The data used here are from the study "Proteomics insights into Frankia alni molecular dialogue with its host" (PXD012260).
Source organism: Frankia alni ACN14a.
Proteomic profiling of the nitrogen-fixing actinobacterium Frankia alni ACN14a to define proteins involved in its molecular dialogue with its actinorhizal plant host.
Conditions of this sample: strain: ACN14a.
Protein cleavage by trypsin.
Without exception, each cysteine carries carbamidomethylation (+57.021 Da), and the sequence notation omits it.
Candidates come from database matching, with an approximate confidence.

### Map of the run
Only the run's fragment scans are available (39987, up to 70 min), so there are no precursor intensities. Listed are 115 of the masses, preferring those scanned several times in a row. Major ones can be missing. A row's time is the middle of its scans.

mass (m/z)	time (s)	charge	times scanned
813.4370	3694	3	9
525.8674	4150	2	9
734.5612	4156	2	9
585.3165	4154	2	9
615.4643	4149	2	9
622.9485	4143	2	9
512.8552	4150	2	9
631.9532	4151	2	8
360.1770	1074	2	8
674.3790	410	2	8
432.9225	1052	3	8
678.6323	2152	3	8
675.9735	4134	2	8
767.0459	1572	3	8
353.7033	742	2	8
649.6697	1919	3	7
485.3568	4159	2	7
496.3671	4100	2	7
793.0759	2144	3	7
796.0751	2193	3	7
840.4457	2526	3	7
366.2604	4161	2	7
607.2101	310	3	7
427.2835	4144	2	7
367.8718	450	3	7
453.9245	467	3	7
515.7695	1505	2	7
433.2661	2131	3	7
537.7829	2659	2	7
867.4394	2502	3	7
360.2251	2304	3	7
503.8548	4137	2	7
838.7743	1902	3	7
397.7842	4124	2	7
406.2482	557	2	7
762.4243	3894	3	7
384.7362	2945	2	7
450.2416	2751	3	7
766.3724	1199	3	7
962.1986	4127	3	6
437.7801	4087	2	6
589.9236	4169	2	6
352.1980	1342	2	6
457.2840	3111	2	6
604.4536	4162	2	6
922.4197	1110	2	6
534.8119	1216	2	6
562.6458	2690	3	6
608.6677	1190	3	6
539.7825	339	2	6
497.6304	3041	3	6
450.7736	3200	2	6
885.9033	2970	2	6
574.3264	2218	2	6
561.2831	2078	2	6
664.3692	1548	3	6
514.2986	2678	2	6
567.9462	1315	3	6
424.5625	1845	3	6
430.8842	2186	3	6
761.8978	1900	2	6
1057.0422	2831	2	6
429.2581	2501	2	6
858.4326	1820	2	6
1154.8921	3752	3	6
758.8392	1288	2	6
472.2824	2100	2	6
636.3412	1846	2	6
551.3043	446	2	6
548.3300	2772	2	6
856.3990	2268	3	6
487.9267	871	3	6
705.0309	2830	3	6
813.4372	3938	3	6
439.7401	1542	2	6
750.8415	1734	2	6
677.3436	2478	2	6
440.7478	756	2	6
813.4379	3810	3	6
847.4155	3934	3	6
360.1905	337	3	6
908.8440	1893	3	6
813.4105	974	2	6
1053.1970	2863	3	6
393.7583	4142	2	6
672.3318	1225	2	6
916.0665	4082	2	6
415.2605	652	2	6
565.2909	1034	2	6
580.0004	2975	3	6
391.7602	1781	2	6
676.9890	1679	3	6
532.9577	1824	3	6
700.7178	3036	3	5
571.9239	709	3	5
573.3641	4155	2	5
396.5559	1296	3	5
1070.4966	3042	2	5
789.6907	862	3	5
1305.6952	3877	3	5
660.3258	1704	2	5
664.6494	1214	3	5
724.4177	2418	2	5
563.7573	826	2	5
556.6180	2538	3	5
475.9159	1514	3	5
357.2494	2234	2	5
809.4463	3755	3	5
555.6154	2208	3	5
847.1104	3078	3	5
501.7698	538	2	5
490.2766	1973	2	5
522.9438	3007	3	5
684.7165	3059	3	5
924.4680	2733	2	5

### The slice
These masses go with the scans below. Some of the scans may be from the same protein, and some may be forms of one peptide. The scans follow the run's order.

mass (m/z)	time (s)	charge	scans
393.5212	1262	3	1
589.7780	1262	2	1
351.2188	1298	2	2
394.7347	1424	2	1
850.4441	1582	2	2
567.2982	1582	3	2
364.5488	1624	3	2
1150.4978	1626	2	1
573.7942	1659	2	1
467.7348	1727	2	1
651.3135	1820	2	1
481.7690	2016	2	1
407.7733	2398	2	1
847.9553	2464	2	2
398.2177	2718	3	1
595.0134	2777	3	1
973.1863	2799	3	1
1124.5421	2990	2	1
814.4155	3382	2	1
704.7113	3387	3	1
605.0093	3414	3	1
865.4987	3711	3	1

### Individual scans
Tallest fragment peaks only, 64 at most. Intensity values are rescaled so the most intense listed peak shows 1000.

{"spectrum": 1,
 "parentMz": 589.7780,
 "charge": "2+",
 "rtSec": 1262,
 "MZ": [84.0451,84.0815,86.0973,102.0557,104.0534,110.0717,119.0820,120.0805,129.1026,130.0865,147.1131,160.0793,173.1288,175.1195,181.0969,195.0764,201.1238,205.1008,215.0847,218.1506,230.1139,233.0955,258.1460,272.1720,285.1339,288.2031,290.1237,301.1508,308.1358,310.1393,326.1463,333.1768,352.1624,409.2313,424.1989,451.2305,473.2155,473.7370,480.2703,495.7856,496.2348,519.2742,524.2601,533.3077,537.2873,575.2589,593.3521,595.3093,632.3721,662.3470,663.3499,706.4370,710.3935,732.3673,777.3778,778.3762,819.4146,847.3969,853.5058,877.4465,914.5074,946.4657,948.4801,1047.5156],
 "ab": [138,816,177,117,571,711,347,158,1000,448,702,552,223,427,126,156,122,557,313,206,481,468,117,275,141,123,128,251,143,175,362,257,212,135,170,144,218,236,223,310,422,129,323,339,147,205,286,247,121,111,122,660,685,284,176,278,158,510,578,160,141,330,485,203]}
Interpretation: MTVDHVYGEK (prob. 0.99)
Ions assigned: 84.0451 (immonium E-H2O), 84.0815 (immonium K-NH3), 102.0557 (immonium E), 104.0534 (immonium M), 110.0717 (immonium H), 129.1026 (y1-H2O), 130.0865 (y1-NH3), 147.1131 (y1), 205.1008 (a2), 215.0847 (b2-H2O), 233.0955 (b2), 258.1460 (y2-H2O), 333.1768 (y3), 352.1624 (int VDH), 424.1989 (y7²⁺), 451.2305 (int VDHV), 473.7370 (y8²⁺), 496.2348 (y4), 524.2601 (y9²⁺), 595.3093 (y5), 732.3673 (y6), 847.3969 (y7), 946.4657 (y8), 1047.5156 (y9)
Another precursor seems to contribute: STHFLLAHPR, charge 2, m/z 589.83; its peaks: 175.1195 (y1), 272.1720 (y2), 326.1463 (b3), 409.2313 (y3), 473.2155 (b4), 480.2703 (y4), 593.3521 (y5), 706.4370 (y6), 853.5058 (y7)

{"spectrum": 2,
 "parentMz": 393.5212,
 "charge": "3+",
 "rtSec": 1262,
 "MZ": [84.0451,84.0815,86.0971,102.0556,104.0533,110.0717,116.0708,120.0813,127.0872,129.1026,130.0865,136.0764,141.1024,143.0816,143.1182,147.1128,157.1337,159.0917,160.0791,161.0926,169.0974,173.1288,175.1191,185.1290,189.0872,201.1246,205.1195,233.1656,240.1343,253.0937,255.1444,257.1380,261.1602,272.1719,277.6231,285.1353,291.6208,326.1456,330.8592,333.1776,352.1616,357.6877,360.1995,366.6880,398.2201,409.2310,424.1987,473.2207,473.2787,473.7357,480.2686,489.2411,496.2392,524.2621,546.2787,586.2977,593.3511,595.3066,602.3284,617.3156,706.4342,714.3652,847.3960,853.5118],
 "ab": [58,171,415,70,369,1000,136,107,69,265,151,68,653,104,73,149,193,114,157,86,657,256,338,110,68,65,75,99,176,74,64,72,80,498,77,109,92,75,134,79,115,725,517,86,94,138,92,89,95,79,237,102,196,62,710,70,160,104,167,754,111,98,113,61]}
Same neutral mass as scan 1, at another charge and at about the same time. Shared peaks include scan 1's y1, y3, y4, y5, y7, y7²⁺, y8²⁺ and y9²⁺.
Interpretation: MTVDHVYGEK (prob. 0.99)
Ions assigned: 84.0451 (immonium E-H2O), 84.0815 (immonium K-NH3), 102.0556 (immonium E), 104.0533 (immonium M), 110.0717 (immonium H), 129.1026 (y1-H2O), 130.0865 (y1-NH3), 136.0764 (immonium Y), 147.1128 (y1), 333.1776 (y3), 352.1616 (int VDH), 366.6880 (y6²⁺), 424.1987 (y7²⁺), 473.7357 (y8²⁺), 496.2392 (y4), 524.2621 (y9²⁺), 595.3066 (y5), 847.3960 (y7)
Another precursor seems to contribute: STHFLLAHPR, charge 3, m/z 393.55; its peaks: 175.1191 (y1), 189.0872 (b2), 272.1719 (y2), 326.1456 (b3), 409.2310 (y3), 480.2686 (y4), 586.2977 (b5), 593.3511 (y5), 706.4342 (y6)

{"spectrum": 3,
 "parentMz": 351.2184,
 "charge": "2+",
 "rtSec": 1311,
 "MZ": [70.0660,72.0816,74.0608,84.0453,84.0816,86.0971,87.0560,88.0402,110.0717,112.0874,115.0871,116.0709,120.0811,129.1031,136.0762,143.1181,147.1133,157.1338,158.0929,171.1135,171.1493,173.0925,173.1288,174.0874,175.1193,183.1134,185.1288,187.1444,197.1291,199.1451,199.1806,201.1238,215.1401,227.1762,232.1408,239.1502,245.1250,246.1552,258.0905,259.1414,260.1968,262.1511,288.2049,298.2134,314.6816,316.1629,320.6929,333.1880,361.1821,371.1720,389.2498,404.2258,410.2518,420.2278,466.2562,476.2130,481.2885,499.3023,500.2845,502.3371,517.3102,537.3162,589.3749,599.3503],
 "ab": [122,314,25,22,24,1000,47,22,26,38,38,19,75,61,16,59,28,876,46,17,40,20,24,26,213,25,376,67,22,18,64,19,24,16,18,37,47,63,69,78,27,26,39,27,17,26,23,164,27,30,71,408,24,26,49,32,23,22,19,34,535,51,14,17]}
Interpretation: ALLAASR (prob. 0.98)
Ions assigned: 86.0971 (immonium L/I), 112.0874 (immonium R-NH3), 157.1338 (a2), 158.0929 (y1-NH3), 175.1193 (y1), 185.1288 (b2), 199.1806 (int LL-CO), 227.1762 (int LL), 245.1250 (y2-NH3), 262.1511 (y2), 298.2134 (b3), 316.1629 (y3-NH3), 333.1880 (y3), 404.2258 (y4), 499.3023 (y5-H2O), 500.2845 (y5-NH3), 517.3102 (y5)

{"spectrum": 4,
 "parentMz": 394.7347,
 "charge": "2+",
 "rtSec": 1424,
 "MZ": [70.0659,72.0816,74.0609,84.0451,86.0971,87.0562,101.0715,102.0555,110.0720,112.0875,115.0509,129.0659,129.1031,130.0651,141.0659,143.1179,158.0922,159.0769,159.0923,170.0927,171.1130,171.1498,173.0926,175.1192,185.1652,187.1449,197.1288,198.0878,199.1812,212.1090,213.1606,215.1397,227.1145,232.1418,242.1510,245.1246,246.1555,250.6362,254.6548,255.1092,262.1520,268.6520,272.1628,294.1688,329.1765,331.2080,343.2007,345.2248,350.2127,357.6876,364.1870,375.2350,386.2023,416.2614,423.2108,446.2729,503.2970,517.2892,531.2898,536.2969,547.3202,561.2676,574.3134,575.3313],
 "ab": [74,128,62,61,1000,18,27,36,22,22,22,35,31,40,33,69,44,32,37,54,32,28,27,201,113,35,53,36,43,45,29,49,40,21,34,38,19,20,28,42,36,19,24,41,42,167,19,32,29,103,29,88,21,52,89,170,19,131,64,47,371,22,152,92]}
Interpretation: AGITAISR (prob. 0.99)
Ions assigned: 74.0609 (immonium T), 86.0971 (immonium L/I), 101.0715 (a2), 112.0875 (immonium R-NH3), 129.0659 (b2), 143.1179 (int GI-CO), 158.0922 (y1-NH3), 171.1130 (int GI), 173.0926 (int TA), 175.1192 (y1), 187.1449 (int IT-CO), 197.1288 (int IT-H2O), 215.1397 (int IT), 242.1510 (b3), 245.1246 (y2-NH3), 262.1520 (y2), 272.1628 (int GIT), 343.2007 (b4), 350.2127 (y7-H2O²⁺), 375.2350 (y3), 446.2729 (y4), 547.3202 (y5)
Another precursor seems to contribute: RHELLDAVAR, charge 3, m/z 393.89; its peaks: 246.1555 (y2), 294.1688 (b2), 345.2248 (y3), 416.2614 (y4), 423.2108 (b3), 531.2898 (y5), 536.2969 (b4)

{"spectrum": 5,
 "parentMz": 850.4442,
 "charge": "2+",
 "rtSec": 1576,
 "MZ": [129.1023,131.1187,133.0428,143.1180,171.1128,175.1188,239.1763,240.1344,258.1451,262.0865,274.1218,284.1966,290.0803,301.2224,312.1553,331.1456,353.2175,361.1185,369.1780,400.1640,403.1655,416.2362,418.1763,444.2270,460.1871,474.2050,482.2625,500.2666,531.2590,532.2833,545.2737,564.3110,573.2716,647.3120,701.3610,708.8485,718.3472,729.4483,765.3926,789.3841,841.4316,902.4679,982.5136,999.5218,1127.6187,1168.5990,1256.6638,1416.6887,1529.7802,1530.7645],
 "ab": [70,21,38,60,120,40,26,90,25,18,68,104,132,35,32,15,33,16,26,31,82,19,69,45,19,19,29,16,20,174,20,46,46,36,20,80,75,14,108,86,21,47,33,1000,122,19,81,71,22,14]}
Interpretation: AVLCEKPLAADSAQAR (prob. 0.99)
Ions assigned: 133.0428 (immonium C(cam)), 143.1180 (a2), 171.1128 (b2), 175.1188 (y1), 240.1344 (int EK-H2O), 258.1451 (int EK), 262.0865 (int CE-CO), 274.1218 (int LC), 284.1966 (b3), 290.0803 (int CE), 353.2175 (int PLAA), 400.1640 (int CEK-H2O), 403.1655 (int LCE), 418.1763 (int CEK), 444.2270 (b4), 500.2666 (y10²⁺), 531.2590 (int LCEK), 532.2833 (y5), 545.2737 (a5), 564.3110 (y11²⁺), 573.2716 (b5), 647.3120 (y6), 701.3610 (b6), 708.8485 (y13²⁺), 718.3472 (y7), 765.3926 (y14²⁺), 789.3841 (y8), 841.4316 (p-H2O²⁺), 902.4679 (y9), 999.5218 (y10), 1127.6187 (y11), 1168.5990 (b11), 1256.6638 (y12), 1416.6887 (y13), 1529.7802 (y14)

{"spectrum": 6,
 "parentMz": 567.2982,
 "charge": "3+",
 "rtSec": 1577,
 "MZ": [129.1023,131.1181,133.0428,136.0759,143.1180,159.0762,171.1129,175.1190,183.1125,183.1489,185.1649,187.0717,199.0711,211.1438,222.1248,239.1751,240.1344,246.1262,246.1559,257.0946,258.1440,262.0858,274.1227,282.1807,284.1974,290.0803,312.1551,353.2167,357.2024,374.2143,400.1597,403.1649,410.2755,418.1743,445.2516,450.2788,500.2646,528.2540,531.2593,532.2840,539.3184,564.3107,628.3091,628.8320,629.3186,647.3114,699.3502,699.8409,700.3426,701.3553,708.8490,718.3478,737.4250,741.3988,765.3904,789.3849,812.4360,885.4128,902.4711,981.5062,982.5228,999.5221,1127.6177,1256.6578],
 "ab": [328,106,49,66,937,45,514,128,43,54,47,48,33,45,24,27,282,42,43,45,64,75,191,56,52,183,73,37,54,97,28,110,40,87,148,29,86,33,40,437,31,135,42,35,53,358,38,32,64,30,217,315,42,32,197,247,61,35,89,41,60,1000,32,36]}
Same neutral mass as scan 5, at another charge and at about the same time. The peaks in common include scan 5's y9, y10, y10²⁺, y11, y11²⁺, y12, y13²⁺ and y14²⁺.
Interpretation: AVLCEKPLAADSAQAR (prob. 0.99)
Ions assigned: 133.0428 (immonium C(cam)), 143.1180 (a2), 159.0762 (int SA), 171.1129 (b2), 175.1190 (y1), 183.1489 (int PL-CO), 187.0717 (int AD), 211.1438 (int PL), 240.1344 (int EK-H2O), 246.1262 (int LC-CO), 246.1559 (y2), 258.1440 (int EK), 262.0858 (int CE-CO), 274.1227 (int LC), 282.1807 (int PLA), 284.1974 (b3), 290.0803 (int CE), 353.2167 (int PLAA), 374.2143 (y3), 403.1649 (int LCE), 410.2755 (int KPLA), 418.1743 (int CEK), 445.2516 (y4), 500.2646 (y10²⁺), 531.2593 (int LCEK), 532.2840 (y5), 564.3107 (y11²⁺), 628.8320 (y12²⁺), 647.3114 (y6), 699.8409 (y13-H2O²⁺), 700.3426 (y7-H2O), 708.8490 (y13²⁺), 718.3478 (y7), 765.3904 (y14²⁺), 789.3849 (y8), 902.4711 (y9), 981.5062 (y10-H2O), 999.5221 (y10), 1127.6177 (y11), 1256.6578 (y12)

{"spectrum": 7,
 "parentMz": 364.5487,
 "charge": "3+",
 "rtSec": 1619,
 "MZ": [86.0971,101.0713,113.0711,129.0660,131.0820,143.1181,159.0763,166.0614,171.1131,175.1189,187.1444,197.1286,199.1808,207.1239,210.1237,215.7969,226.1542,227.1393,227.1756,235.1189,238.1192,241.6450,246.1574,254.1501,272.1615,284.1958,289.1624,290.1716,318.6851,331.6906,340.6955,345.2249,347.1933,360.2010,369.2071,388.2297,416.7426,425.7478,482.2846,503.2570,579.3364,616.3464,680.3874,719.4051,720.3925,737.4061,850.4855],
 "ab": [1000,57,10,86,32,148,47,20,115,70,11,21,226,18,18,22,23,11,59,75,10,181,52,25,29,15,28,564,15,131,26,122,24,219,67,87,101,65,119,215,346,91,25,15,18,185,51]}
Interpretation: AGLLGTPHVAR (prob. 0.99)
Ions assigned: 86.0971 (immonium L/I), 101.0713 (a2), 129.0660 (b2), 131.0820 (int GT-CO), 143.1181 (int GL-CO), 159.0763 (int GT), 171.1131 (int GL), 175.1189 (y1), 199.1808 (int LL-CO), 207.1239 (int PH-CO), 227.1756 (int LL), 235.1189 (int PH), 241.6450 (y4²⁺), 246.1574 (y2), 254.1501 (int LGT-H2O), 272.1615 (int LGT), 284.1958 (int GLL), 290.1716 (y5²⁺), 331.6906 (y6-H2O²⁺), 340.6955 (y6²⁺), 345.2249 (y3), 360.2010 (y7-H2O²⁺), 369.2071 (y7²⁺), 416.7426 (y8-H2O²⁺), 425.7478 (y8²⁺), 482.2846 (y4), 579.3364 (y5), 680.3874 (y6), 737.4061 (y7), 850.4855 (y8)

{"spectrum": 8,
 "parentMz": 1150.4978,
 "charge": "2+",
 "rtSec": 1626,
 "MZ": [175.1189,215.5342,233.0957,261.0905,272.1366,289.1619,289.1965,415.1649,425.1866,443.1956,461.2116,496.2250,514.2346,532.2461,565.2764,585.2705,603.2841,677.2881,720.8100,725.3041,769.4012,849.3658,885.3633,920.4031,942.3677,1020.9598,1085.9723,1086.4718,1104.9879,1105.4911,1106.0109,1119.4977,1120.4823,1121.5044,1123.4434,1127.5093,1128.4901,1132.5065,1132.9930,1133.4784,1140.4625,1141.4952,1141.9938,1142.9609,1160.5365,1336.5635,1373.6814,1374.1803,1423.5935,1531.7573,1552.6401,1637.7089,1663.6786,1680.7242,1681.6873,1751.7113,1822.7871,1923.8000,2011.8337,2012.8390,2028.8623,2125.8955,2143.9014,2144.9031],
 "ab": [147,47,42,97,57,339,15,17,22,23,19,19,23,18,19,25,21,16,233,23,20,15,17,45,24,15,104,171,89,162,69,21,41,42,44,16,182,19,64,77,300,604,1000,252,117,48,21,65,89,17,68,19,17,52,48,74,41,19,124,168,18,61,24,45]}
Interpretation: EMVTAAQESGRPTGCCFENR (prob. 0.99)
Ions assigned: 175.1189 (y1), 233.0957 (a2), 261.0905 (b2), 272.1366 (y2-NH3), 289.1619 (y2), 443.1956 (b4-H2O), 461.2116 (b4), 514.2346 (b5-H2O), 532.2461 (b5), 565.2764 (y4), 585.2705 (b6-H2O), 603.2841 (b6), 677.2881 (y11²⁺), 720.8100 (y12²⁺), 725.3041 (y5), 849.3658 (y14²⁺), 920.4031 (y16²⁺), 942.3677 (y7), 1085.9723 (y19²⁺), 1086.4718 (y19²⁺ M+1), 1123.4434 (y9-NH3), 1140.4625 (y9), 1141.4952 (p-H2O²⁺), 1141.9938 (p-NH3²⁺), 1160.5365 (b11), 1336.5635 (y11-NH3), 1423.5935 (y12-NH3), 1552.6401 (y13-NH3), 1751.7113 (y15-NH3), 1822.7871 (y16-NH3), 1923.8000 (y17-NH3), 2011.8337 (b18), 2012.8390 (b18 M+1), 2125.8955 (b19)

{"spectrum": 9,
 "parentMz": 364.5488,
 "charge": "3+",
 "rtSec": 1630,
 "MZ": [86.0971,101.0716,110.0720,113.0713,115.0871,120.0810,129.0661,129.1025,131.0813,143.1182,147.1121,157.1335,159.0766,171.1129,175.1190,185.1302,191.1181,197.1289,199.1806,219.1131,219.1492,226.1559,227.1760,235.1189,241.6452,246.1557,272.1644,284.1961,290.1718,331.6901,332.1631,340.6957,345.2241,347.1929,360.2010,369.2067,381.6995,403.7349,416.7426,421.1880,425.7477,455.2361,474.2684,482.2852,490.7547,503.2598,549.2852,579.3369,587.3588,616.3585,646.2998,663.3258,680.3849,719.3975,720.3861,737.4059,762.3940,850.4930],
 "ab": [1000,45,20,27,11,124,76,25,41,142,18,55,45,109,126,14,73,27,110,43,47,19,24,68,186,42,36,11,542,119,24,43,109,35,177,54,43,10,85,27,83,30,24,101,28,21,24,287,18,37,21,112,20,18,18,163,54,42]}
The same precursor as scan 7 and at about the same time. The peaks in common include that scan's y5, y5²⁺, y6, y6²⁺, y7, y7²⁺, y8 and y8²⁺.
Interpretation: AGLLGTPHVAR (prob. 0.99)
Ions assigned: 86.0971 (immonium L/I), 101.0716 (a2), 110.0720 (immonium H), 129.0661 (b2), 131.0813 (int GT-CO), 143.1182 (int GL-CO), 159.0766 (int GT), 171.1129 (int GL), 175.1190 (y1), 199.1806 (int LL-CO), 227.1760 (int LL), 235.1189 (int PH), 241.6452 (y4²⁺), 246.1557 (y2), 284.1961 (int GLL), 290.1718 (y5²⁺), 331.6901 (y6-H2O²⁺), 340.6957 (y6²⁺), 345.2241 (y3), 360.2010 (y7-H2O²⁺), 369.2067 (y7²⁺), 416.7426 (y8-H2O²⁺), 425.7477 (y8²⁺), 482.2852 (y4), 579.3369 (y5), 680.3849 (y6), 719.3975 (y7-H2O), 720.3861 (y7-NH3), 737.4059 (y7), 850.4930 (y8)
Another precursor seems to contribute: IAFVNKMDR, charge 3, m/z 365.20; its peaks: 185.1302 (b2), 421.1880 (y3), 549.2852 (y4), 663.3258 (y5), 762.3940 (y6)

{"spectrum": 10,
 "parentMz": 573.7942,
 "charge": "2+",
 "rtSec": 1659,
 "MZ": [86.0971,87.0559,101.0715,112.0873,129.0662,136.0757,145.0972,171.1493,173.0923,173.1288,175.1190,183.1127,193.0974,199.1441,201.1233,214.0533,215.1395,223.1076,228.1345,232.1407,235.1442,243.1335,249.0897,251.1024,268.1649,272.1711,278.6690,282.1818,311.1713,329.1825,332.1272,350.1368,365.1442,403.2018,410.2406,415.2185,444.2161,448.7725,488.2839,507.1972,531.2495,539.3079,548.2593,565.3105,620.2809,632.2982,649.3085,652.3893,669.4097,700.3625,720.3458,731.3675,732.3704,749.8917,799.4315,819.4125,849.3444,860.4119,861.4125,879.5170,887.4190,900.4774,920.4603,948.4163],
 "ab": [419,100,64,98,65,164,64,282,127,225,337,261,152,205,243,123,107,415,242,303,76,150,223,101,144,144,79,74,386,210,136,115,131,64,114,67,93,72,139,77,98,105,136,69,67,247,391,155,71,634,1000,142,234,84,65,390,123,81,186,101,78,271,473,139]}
Interpretation: ATLEVTSPDGR with an M+1 precursor (prob. 0.99)
Ions assigned: 86.0971 (immonium L/I), 112.0873 (immonium R-NH3), 145.0972 (a2), 173.0923 (b2), 175.1190 (y1), 232.1407 (y2), 268.1649 (b3-H2O), 415.2185 (b4), 444.2161 (y4), 531.2495 (y5), 632.2982 (y6), 731.3675 (y7), 732.3704 (y7 M+1), 860.4119 (y8), 861.4125 (y8 M+1)

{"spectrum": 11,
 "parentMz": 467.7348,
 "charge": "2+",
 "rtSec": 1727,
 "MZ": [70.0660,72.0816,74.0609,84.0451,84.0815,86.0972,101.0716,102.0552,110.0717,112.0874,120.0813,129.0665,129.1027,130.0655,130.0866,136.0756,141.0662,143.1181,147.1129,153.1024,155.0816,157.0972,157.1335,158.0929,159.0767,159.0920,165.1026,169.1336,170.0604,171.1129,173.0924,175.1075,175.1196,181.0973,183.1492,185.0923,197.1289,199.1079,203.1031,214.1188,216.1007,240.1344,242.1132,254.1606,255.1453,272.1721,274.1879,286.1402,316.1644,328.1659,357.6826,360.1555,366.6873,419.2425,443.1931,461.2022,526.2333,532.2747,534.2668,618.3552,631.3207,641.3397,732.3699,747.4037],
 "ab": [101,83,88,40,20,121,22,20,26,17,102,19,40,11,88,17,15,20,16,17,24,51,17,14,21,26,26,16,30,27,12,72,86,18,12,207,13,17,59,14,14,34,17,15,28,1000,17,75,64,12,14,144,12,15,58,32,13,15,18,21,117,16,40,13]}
Interpretation: TTTPFDPR (prob. 0.99)
Ions assigned: 70.0660 (immonium P), 74.0609 (a1), 112.0874 (immonium R-NH3), 120.0813 (immonium F), 158.0929 (y1-NH3), 171.1129 (int TP-CO), 175.1075 (a2), 175.1196 (y1), 181.0973 (int TP-H2O), 185.0923 (b2-H2O), 199.1079 (int TP), 203.1031 (b2), 254.1606 (y2-H2O), 255.1453 (y2-NH3), 272.1721 (y2), 286.1402 (b3-H2O), 316.1644 (y5²⁺), 357.6826 (y6-H2O²⁺), 360.1555 (int PFD), 366.6873 (y6²⁺), 461.2022 (int TPFD), 534.2668 (y4), 631.3207 (y5), 732.3699 (y6)

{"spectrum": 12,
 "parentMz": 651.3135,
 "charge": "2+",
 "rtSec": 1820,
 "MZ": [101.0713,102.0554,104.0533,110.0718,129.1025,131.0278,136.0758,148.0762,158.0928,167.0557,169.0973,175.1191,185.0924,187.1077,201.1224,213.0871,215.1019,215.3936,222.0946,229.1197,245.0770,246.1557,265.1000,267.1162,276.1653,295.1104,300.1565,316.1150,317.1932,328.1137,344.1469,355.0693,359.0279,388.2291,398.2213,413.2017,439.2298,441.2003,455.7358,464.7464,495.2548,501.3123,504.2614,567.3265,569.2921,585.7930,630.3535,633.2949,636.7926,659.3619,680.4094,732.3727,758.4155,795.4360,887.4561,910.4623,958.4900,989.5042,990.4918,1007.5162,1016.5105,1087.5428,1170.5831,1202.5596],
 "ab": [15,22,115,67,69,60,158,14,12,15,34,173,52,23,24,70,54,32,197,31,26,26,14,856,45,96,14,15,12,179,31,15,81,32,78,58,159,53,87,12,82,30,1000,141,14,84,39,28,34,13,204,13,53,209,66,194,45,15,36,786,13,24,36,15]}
Interpretation: VDEAEQELAAAR (prob. 0.90)
Ions assigned: 101.0713 (immonium Q), 102.0554 (immonium E), 158.0928 (y1-NH3), 175.1191 (y1), 187.1077 (a2), 215.1019 (b2), 246.1557 (y2), 317.1932 (y3), 344.1469 (b3), 388.2291 (y4), 501.3123 (y5), 630.3535 (y6), 758.4155 (y7), 887.4561 (y8), 958.4900 (y9), 1087.5428 (y10), 1202.5596 (y11)

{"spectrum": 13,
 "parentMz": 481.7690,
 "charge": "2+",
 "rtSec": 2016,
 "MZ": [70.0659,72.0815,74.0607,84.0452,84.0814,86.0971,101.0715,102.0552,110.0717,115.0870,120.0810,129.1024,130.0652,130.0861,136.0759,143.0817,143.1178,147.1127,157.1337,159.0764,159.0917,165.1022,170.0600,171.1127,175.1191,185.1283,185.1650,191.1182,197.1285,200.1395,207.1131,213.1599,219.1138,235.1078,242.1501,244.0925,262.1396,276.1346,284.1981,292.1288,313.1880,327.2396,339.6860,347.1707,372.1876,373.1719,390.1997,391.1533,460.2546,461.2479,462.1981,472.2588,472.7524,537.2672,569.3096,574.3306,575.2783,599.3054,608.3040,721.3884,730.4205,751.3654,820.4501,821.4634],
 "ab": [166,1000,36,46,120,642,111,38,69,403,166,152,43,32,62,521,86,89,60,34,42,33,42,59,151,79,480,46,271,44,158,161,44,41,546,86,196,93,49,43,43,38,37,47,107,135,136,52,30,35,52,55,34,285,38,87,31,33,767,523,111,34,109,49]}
Interpretation: AAVIAFQDK (prob. 0.99)
Ions assigned: 72.0815 (immonium V), 84.0452 (immonium Q-NH3), 84.0814 (immonium K-NH3), 86.0971 (immonium L/I), 101.0715 (immonium Q), 115.0870 (a2), 120.0810 (immonium F), 129.1024 (y1-H2O), 130.0861 (y1-NH3), 143.0817 (b2), 143.1178 (int AV-CO), 147.1127 (y1), 157.1337 (int IA-CO), 171.1127 (int AV), 185.1283 (int IA), 185.1650 (int VI-CO), 191.1182 (int AF-CO), 213.1599 (int VI), 219.1138 (int AF), 242.1501 (b3), 244.0925 (int QD), 262.1396 (y2), 276.1346 (int FQ), 284.1981 (int AVI), 347.1707 (int AFQ), 372.1876 (y3-H2O), 373.1719 (y3-NH3), 390.1997 (y3), 460.2546 (int IAFQ), 462.1981 (int AFQD), 537.2672 (y4), 608.3040 (y5), 721.3884 (y6), 820.4501 (y7)
Another precursor seems to contribute: SFGVIQTGR, charge 2, m/z 482.77; its peaks: 175.1191 (y1), 235.1078 (b2), 292.1288 (b3), 461.2479 (y4), 574.3306 (y5), 730.4205 (y7)

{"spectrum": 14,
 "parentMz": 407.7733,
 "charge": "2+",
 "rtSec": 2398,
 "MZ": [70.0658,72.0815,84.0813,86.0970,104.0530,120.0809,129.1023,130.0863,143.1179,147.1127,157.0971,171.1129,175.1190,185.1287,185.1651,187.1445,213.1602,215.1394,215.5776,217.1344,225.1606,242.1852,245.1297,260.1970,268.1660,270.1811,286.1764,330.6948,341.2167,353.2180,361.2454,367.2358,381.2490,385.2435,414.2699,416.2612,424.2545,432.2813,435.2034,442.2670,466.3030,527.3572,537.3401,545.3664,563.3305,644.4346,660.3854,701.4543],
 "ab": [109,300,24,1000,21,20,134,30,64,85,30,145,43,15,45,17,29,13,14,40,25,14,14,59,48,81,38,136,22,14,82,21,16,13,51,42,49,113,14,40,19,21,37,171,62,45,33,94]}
Interpretation: LGVLATIK (prob. 0.99)
Ions assigned: 72.0815 (immonium V), 84.0813 (immonium K-NH3), 86.0970 (immonium L/I), 129.1023 (y1-H2O), 130.0863 (y1-NH3), 143.1179 (a2), 147.1127 (y1), 157.0971 (int GV), 171.1129 (b2), 185.1287 (int LA), 185.1651 (int VL-CO), 187.1445 (int TI-CO), 213.1602 (int VL), 215.1394 (int TI), 242.1852 (a3), 260.1970 (y2), 268.1660 (int LAT-H2O), 270.1811 (b3), 286.1764 (int LAT), 341.2167 (int GVLA), 361.2454 (y3), 385.2435 (int VLAT), 414.2699 (y4-H2O), 432.2813 (y4), 527.3572 (y5-H2O), 537.3401 (b6-H2O), 545.3664 (y5), 644.4346 (y6), 701.4543 (y7)

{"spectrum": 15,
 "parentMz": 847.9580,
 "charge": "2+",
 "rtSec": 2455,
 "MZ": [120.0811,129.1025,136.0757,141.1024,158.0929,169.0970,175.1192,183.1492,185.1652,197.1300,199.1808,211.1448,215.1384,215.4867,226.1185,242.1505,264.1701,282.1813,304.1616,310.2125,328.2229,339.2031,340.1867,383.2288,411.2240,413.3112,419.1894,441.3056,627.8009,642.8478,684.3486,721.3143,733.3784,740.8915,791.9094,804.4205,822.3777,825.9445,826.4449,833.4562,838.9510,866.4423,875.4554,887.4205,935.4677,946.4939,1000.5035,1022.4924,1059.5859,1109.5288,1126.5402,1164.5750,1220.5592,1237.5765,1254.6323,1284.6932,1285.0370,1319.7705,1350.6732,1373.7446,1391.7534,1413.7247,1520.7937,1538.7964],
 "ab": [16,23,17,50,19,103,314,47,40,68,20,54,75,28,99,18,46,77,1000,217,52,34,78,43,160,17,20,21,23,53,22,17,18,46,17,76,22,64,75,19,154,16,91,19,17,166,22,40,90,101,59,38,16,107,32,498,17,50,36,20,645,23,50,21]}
Interpretation: APLEPQIAAAQTTVER (prob. 0.99)
Ions assigned: 141.1024 (a2), 158.0929 (y1-NH3), 169.0970 (b2), 175.1192 (y1), 183.1492 (int PL-CO), 211.1448 (int PL), 226.1185 (int PQ), 242.1505 (int QI), 264.1701 (b3-H2O), 282.1813 (b3), 304.1616 (y2), 339.2031 (int PQI), 340.1867 (int PLE), 383.2288 (a4), 411.2240 (b4), 642.8478 (y12²⁺), 733.3784 (y6), 804.4205 (y7), 838.9510 (p-H2O²⁺), 875.4554 (y8), 946.4939 (y9), 1059.5859 (y10), 1284.6932 (y12), 1373.7446 (b14-H2O), 1391.7534 (b14), 1413.7247 (y13), 1520.7937 (b15)

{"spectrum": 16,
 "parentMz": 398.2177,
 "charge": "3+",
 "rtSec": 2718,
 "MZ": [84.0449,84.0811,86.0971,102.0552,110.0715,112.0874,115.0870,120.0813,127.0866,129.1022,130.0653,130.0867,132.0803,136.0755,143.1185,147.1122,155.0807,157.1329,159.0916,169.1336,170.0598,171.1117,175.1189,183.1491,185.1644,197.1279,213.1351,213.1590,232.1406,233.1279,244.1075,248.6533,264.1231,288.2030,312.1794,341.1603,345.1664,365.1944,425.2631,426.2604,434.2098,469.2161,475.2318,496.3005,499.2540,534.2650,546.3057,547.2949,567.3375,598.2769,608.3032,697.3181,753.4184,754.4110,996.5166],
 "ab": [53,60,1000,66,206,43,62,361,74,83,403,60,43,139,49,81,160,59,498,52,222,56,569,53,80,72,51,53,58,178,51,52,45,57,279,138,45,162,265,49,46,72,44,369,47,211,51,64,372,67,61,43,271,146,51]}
Interpretation: VPGWWAAIHR (prob. 0.99)
Ions assigned: 86.0971 (immonium L/I), 110.0715 (immonium H), 112.0874 (immonium R-NH3), 127.0866 (int PG-CO), 155.0807 (int PG), 159.0916 (immonium W), 169.1336 (a2), 175.1189 (y1), 197.1279 (b2), 213.1351 (y3²⁺), 244.1075 (int GW), 248.6533 (y4²⁺), 312.1794 (y2), 341.1603 (int PGW), 365.1944 (y9³⁺), 425.2631 (y3), 496.3005 (y4), 547.2949 (y9²⁺), 567.3375 (y5), 598.2769 (int PGWWA), 608.3032 (b5-H2O), 753.4184 (y6), 996.5166 (y8)

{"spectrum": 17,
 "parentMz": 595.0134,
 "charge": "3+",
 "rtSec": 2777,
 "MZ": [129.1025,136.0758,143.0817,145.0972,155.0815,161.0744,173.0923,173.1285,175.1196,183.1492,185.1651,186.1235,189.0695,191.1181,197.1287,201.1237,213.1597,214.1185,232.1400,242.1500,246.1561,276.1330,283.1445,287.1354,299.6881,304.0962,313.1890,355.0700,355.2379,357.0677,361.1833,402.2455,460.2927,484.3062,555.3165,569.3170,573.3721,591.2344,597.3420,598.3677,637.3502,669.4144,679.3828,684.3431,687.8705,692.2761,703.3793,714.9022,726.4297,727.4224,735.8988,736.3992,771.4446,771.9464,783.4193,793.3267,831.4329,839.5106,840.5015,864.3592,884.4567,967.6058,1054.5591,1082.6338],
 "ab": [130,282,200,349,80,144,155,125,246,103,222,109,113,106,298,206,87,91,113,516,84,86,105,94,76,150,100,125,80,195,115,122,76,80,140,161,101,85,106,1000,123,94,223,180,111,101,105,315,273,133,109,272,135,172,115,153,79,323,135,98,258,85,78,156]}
Relative to scan 13, the neutral mass is about 820.49 Da heavier. Recurring here: that scan's b2 and b3. Shifted by that mass: that scan's y1 to 967.6058 (y8 here), y2 to 1082.6338 (y9 here).
Interpretation: AAVIAFQDKLQPVINR (prob. 0.99)
Ions assigned: 143.0817 (b2), 175.1196 (y1), 242.1500 (b3), 299.6881 (y5²⁺), 355.2379 (b4), 402.2455 (y3), 484.3062 (y8²⁺), 597.3420 (y10-NH3²⁺), 598.3677 (y5), 679.3828 (y11²⁺), 714.9022 (y12²⁺), 726.4297 (y6), 771.4446 (y13²⁺), 771.9464 (y13²⁺ M+1), 839.5106 (y7), 967.6058 (y8), 1082.6338 (y9)

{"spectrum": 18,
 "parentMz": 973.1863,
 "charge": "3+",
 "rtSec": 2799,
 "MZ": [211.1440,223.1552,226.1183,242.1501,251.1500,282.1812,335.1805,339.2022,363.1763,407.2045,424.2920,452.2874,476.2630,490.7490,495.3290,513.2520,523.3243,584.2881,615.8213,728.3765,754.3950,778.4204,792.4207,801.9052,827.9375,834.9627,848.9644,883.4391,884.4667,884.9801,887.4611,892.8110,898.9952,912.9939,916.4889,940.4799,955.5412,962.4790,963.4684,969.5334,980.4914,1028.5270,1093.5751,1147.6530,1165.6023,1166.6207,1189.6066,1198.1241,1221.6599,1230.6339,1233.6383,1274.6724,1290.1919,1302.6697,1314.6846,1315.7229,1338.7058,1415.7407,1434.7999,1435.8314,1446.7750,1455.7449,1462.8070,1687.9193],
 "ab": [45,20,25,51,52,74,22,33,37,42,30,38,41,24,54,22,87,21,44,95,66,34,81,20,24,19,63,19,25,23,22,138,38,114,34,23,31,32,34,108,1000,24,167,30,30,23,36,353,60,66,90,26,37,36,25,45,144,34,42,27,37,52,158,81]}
Interpretation: GLAPLAPIEREPAFPQHLPEGLAGHGSR (prob. 0.99)
Ions assigned: 211.1440 (int PL), 223.1552 (int HL-CO), 226.1183 (int PQ), 242.1501 (b3), 251.1500 (int HL), 282.1812 (int LAP), 339.2022 (b4), 363.1763 (int PQH), 424.2920 (a5), 452.2874 (b5), 476.2630 (int PQHL), 490.7490 (y10²⁺), 495.3290 (a6), 513.2520 (y5), 523.3243 (b6), 584.2881 (y6), 615.8213 (y12²⁺), 728.3765 (y14²⁺), 754.3950 (y8), 801.9052 (y15²⁺), 883.4391 (y9), 892.8110 (y25³⁺), 912.9939 (b17²⁺), 916.4889 (y26³⁺), 962.4790 (y10-H2O), 963.4684 (y10-NH3), 969.5334 (b18²⁺), 980.4914 (y10), 1028.5270 (y19²⁺), 1093.5751 (y11), 1147.6530 (b11), 1189.6066 (y22-NH3²⁺), 1198.1241 (y22²⁺), 1230.6339 (y12), 1233.6383 (y23²⁺), 1338.7058 (y25²⁺), 1455.7449 (y14), 1462.8070 (b14), 1687.9193 (b16)

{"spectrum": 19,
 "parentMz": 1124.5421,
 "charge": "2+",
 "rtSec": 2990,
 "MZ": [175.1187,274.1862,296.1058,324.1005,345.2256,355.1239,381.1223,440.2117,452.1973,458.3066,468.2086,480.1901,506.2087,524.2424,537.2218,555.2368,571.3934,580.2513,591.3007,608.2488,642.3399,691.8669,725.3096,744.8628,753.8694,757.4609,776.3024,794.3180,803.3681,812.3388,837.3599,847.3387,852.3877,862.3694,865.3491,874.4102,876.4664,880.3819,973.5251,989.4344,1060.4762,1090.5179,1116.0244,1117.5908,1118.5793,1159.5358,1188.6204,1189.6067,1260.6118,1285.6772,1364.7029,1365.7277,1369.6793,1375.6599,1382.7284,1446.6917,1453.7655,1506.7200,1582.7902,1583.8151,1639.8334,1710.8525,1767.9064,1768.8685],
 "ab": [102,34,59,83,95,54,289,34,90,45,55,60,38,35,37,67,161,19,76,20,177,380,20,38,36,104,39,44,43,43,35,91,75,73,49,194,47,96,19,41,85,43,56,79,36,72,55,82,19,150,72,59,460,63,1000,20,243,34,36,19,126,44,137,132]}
Interpretation: CYGVGAGEAPPAGSTDADILAVR with an M+1 precursor (prob. 0.99)
Ions assigned: 175.1187 (y1), 274.1862 (y2), 296.1058 (a2), 324.1005 (b2), 345.2256 (y3), 381.1223 (b3), 452.1973 (a4), 458.3066 (y4), 480.1901 (b4), 537.2218 (b5), 571.3934 (y5), 580.2513 (a6), 608.2488 (b6), 691.8669 (y14²⁺), 757.4609 (y7), 776.3024 (b8-H2O), 794.3180 (b8), 837.3599 (a9), 847.3387 (b9-H2O), 865.3491 (b9), 973.5251 (y9), 1117.5908 (y11), 1188.6204 (y12), 1285.6772 (y13), 1364.7029 (y14-H2O), 1382.7284 (y14), 1453.7655 (y15), 1582.7902 (y16), 1639.8334 (y17), 1710.8525 (y18), 1767.9064 (y19)

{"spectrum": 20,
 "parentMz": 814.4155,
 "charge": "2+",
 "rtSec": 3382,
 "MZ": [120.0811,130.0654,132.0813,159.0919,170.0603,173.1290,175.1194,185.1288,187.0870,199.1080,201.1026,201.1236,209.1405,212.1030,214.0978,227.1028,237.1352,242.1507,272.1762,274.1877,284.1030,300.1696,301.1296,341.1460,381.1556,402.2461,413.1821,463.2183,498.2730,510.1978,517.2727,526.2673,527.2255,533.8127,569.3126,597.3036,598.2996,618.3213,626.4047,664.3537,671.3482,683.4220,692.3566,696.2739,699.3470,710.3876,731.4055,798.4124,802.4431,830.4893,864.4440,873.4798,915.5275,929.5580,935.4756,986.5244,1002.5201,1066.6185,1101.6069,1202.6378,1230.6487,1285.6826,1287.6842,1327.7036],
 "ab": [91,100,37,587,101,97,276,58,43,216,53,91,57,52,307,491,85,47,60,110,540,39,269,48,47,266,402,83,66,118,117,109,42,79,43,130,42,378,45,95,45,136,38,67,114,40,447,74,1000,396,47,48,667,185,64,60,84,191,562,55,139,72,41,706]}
Interpretation: WNPEWLAITDQVR (prob. 0.99)
Ions assigned: 159.0919 (immonium W), 175.1194 (y1), 185.1288 (int LA), 199.1080 (int PE-CO), 212.1030 (int NP), 227.1028 (int PE), 272.1762 (int WL-CO), 274.1877 (y2), 284.1030 (b2-NH3), 300.1696 (int WL), 301.1296 (b2), 341.1460 (int NPE), 381.1556 (b3-NH3), 402.2461 (y3), 413.1821 (int PEW), 510.1978 (b4-NH3), 517.2727 (y4), 526.2673 (int PEWL), 527.2255 (b4), 597.3036 (int PEWLA), 618.3213 (y5), 664.3537 (y11²⁺), 696.2739 (b5-NH3), 710.3876 (int PEWLAI), 731.4055 (y6), 802.4431 (y7), 915.5275 (y8), 1101.6069 (y9), 1230.6487 (y10), 1327.7036 (y11)

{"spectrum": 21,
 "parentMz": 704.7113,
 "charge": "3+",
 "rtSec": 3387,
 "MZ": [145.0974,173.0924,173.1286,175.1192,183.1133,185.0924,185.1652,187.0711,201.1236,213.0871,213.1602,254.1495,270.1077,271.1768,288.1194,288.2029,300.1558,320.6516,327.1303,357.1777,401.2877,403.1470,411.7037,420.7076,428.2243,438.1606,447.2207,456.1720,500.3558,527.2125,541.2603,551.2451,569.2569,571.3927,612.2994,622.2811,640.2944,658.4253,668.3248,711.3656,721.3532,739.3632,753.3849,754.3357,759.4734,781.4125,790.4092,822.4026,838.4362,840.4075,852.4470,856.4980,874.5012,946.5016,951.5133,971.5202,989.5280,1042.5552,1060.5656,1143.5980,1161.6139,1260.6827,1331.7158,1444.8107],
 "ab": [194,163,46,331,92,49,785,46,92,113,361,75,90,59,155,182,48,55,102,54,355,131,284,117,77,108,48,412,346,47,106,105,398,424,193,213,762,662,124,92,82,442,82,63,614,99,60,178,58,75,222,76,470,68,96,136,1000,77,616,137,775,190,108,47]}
Interpretation: VLPDGGELAVTADDTSAVLLR (prob. 0.99)
Ions assigned: 145.0974 (int TA-CO), 173.0924 (int TA), 173.1286 (int VT-CO), 175.1192 (y1), 183.1133 (int VT-H2O), 185.0924 (int PD-CO), 185.1652 (a2), 187.0711 (int GE), 201.1236 (int VT), 213.0871 (int PD), 213.1602 (b2), 270.1077 (int PDG), 271.1768 (y2-NH3), 288.1194 (int TAD), 288.2029 (y2), 300.1558 (int GEL), 327.1303 (int PDGG), 357.1777 (int GGEL), 401.2877 (y3), 403.1470 (int TADD), 456.1720 (int PDGGE), 500.3558 (y4), 569.2569 (int PDGGEL), 571.3927 (y5), 658.4253 (y6), 668.3248 (b7), 759.4734 (y7), 781.4125 (b8), 852.4470 (b9), 856.4980 (y8-H2O), 874.5012 (y8), 951.5133 (b10), 971.5202 (y9-H2O), 989.5280 (y9), 1042.5552 (y10-H2O), 1060.5656 (y10), 1143.5980 (y11-H2O), 1161.6139 (y11), 1260.6827 (y12), 1331.7158 (y13), 1444.8107 (y14)

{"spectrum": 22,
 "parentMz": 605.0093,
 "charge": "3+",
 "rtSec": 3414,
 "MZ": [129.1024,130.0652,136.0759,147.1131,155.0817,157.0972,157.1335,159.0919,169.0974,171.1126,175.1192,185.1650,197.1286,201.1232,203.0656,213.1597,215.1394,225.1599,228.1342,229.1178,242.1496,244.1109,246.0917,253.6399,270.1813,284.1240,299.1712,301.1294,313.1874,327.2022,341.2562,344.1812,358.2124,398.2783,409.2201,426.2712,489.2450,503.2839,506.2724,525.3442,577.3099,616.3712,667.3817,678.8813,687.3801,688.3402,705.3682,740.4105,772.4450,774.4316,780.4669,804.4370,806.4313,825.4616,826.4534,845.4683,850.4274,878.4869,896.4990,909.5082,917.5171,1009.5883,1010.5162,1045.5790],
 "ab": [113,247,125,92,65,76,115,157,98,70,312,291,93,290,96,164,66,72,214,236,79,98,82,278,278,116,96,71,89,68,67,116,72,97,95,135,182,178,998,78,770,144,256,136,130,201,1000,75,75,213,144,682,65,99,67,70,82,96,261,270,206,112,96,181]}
Interpretation: VGIVGVGWGAIVQAPAYR (prob. 0.99)
Ions assigned: 129.1024 (a2), 136.0759 (immonium Y), 157.0972 (b2), 159.0919 (immonium W), 169.0974 (int AP), 171.1126 (int GI), 175.1192 (y1), 228.1342 (int VQ), 242.1496 (int GAI), 253.6399 (y4²⁺), 270.1813 (b3), 299.1712 (int VQA), 301.1294 (int GWG), 313.1874 (int VGVG), 327.2022 (int GIVG), 398.2783 (a5), 409.2201 (y3), 426.2712 (b5), 489.2450 (y4-NH3), 506.2724 (y4), 525.3442 (b6), 577.3099 (y5), 688.3402 (y6-NH3), 705.3682 (y6), 804.4370 (y7), 825.4616 (b9), 878.4869 (b10-H2O), 896.4990 (b10), 917.5171 (y8), 1009.5883 (b11), 1045.5790 (y10)
Another precursor seems to contribute: LVVELTADEASALGDALK, charge 3, m/z 605.66; its peaks: 147.1131 (y1), 213.1597 (b2), 503.2839 (y5), 616.3712 (y6), 774.4316 (y8), 845.4683 (y9)

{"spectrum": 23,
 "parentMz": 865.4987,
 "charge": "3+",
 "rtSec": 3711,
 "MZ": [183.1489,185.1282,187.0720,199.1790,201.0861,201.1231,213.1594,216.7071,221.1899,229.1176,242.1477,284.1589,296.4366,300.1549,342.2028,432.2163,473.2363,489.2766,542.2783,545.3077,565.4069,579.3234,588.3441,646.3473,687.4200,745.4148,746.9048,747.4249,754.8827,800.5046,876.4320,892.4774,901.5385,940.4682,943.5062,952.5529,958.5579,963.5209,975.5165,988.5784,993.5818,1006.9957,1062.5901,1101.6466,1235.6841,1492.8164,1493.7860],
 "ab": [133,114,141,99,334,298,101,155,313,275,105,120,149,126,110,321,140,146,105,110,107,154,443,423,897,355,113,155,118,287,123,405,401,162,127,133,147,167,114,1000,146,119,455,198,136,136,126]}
Interpretation: unidentified

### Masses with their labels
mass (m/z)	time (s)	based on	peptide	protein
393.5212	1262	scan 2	MTVDHVYGEK	Pyridoxamine 5'-phosphate oxidase N-terminal domain-containing protein (Q0RH21)
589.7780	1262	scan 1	MTVDHVYGEK	Pyridoxamine 5'-phosphate oxidase N-terminal domain-containing protein (Q0RH21)
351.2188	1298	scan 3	ALLAASR	Pyridoxamine 5'-phosphate oxidase N-terminal domain-containing protein (Q0RH21)
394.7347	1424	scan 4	AGITAISR	Transglycosylase SLT domain-containing protein (Q0RTD1)
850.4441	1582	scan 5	AVLCEKPLAADSAQAR	Myo-inositol 2-dehydrogenase (Q0RJW1)
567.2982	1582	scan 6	AVLCEKPLAADSAQAR	Myo-inositol 2-dehydrogenase (Q0RJW1)
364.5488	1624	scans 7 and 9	AGLLGTPHVAR	Myo-inositol 2-dehydrogenase (Q0RJW1)
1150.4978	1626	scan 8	EMVTAAQESGRPTGCCFENR	Myo-inositol 2-dehydrogenase (Q0RJW1)
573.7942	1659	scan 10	ATLEVTSPDGR with an M+1 precursor	Pyridoxamine 5'-phosphate oxidase N-terminal domain-containing protein (Q0RH21)
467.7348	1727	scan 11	TTTPFDPR	Pyridoxamine 5'-phosphate oxidase N-terminal domain-containing protein (Q0RH21)
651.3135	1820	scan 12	VDEAEQELAAAR	AAA+ ATPase domain-containing protein (Q0RU21)
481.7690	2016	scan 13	AAVIAFQDK	Transglycosylase SLT domain-containing protein (Q0RTD1)
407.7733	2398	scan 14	LGVLATIK	Pyridoxamine 5'-phosphate oxidase N-terminal domain-containing protein (Q0RH21)
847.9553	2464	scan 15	APLEPQIAAAQTTVER	AAA+ ATPase domain-containing protein (Q0RU21)
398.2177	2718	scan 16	VPGWWAAIHR	AAA+ ATPase domain-containing protein (Q0RU21)
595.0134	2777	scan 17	AAVIAFQDKLQPVINR	Transglycosylase SLT domain-containing protein (Q0RTD1)
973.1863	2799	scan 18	GLAPLAPIEREPAFPQHLPEGLAGHGSR	Myo-inositol 2-dehydrogenase (Q0RJW1)
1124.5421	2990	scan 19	CYGVGAGEAPPAGSTDADILAVR with an M+1 precursor	Transglycosylase SLT domain-containing protein (Q0RTD1)
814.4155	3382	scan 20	WNPEWLAITDQVR	Myo-inositol 2-dehydrogenase (Q0RJW1)
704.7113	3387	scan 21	VLPDGGELAVTADDTSAVLLR	Myo-inositol 2-dehydrogenase (Q0RJW1)
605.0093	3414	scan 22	VGIVGVGWGAIVQAPAYR	Myo-inositol 2-dehydrogenase (Q0RJW1)
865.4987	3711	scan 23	unknown	-

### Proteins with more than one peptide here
- Scans 1, 2, 3, 10, 11 and 14: 5 peptides of Pyridoxamine 5'-phosphate oxidase N-terminal domain-containing protein (FRAAL4571, Q0RH21). These scans cover residues 2-24, 65-75 and 132-141 of its 143 residues.
- Scans 4, 13, 17 and 19: 4 peptides of Transglycosylase SLT domain-containing protein (FRAAL0495, Q0RTD1). These scans cover residues 37-67 and 91-106 of its 262 residues.
- Scans 5, 6, 7, 8, 9, 18, 20, 21 and 22: 7 peptides of Myo-inositol 2-dehydrogenase (FRAAL3556, Q0RJW1). These scans cover residues 5-22, 90-149, 211-231 and 283-310 of its 360 residues.
- Scans 12, 15 and 16: 3 peptides of AAA+ ATPase domain-containing protein (FRAAL0246, Q0RU21). These scans cover residues 476-491, 518-527 and 544-555 of its 996 residues.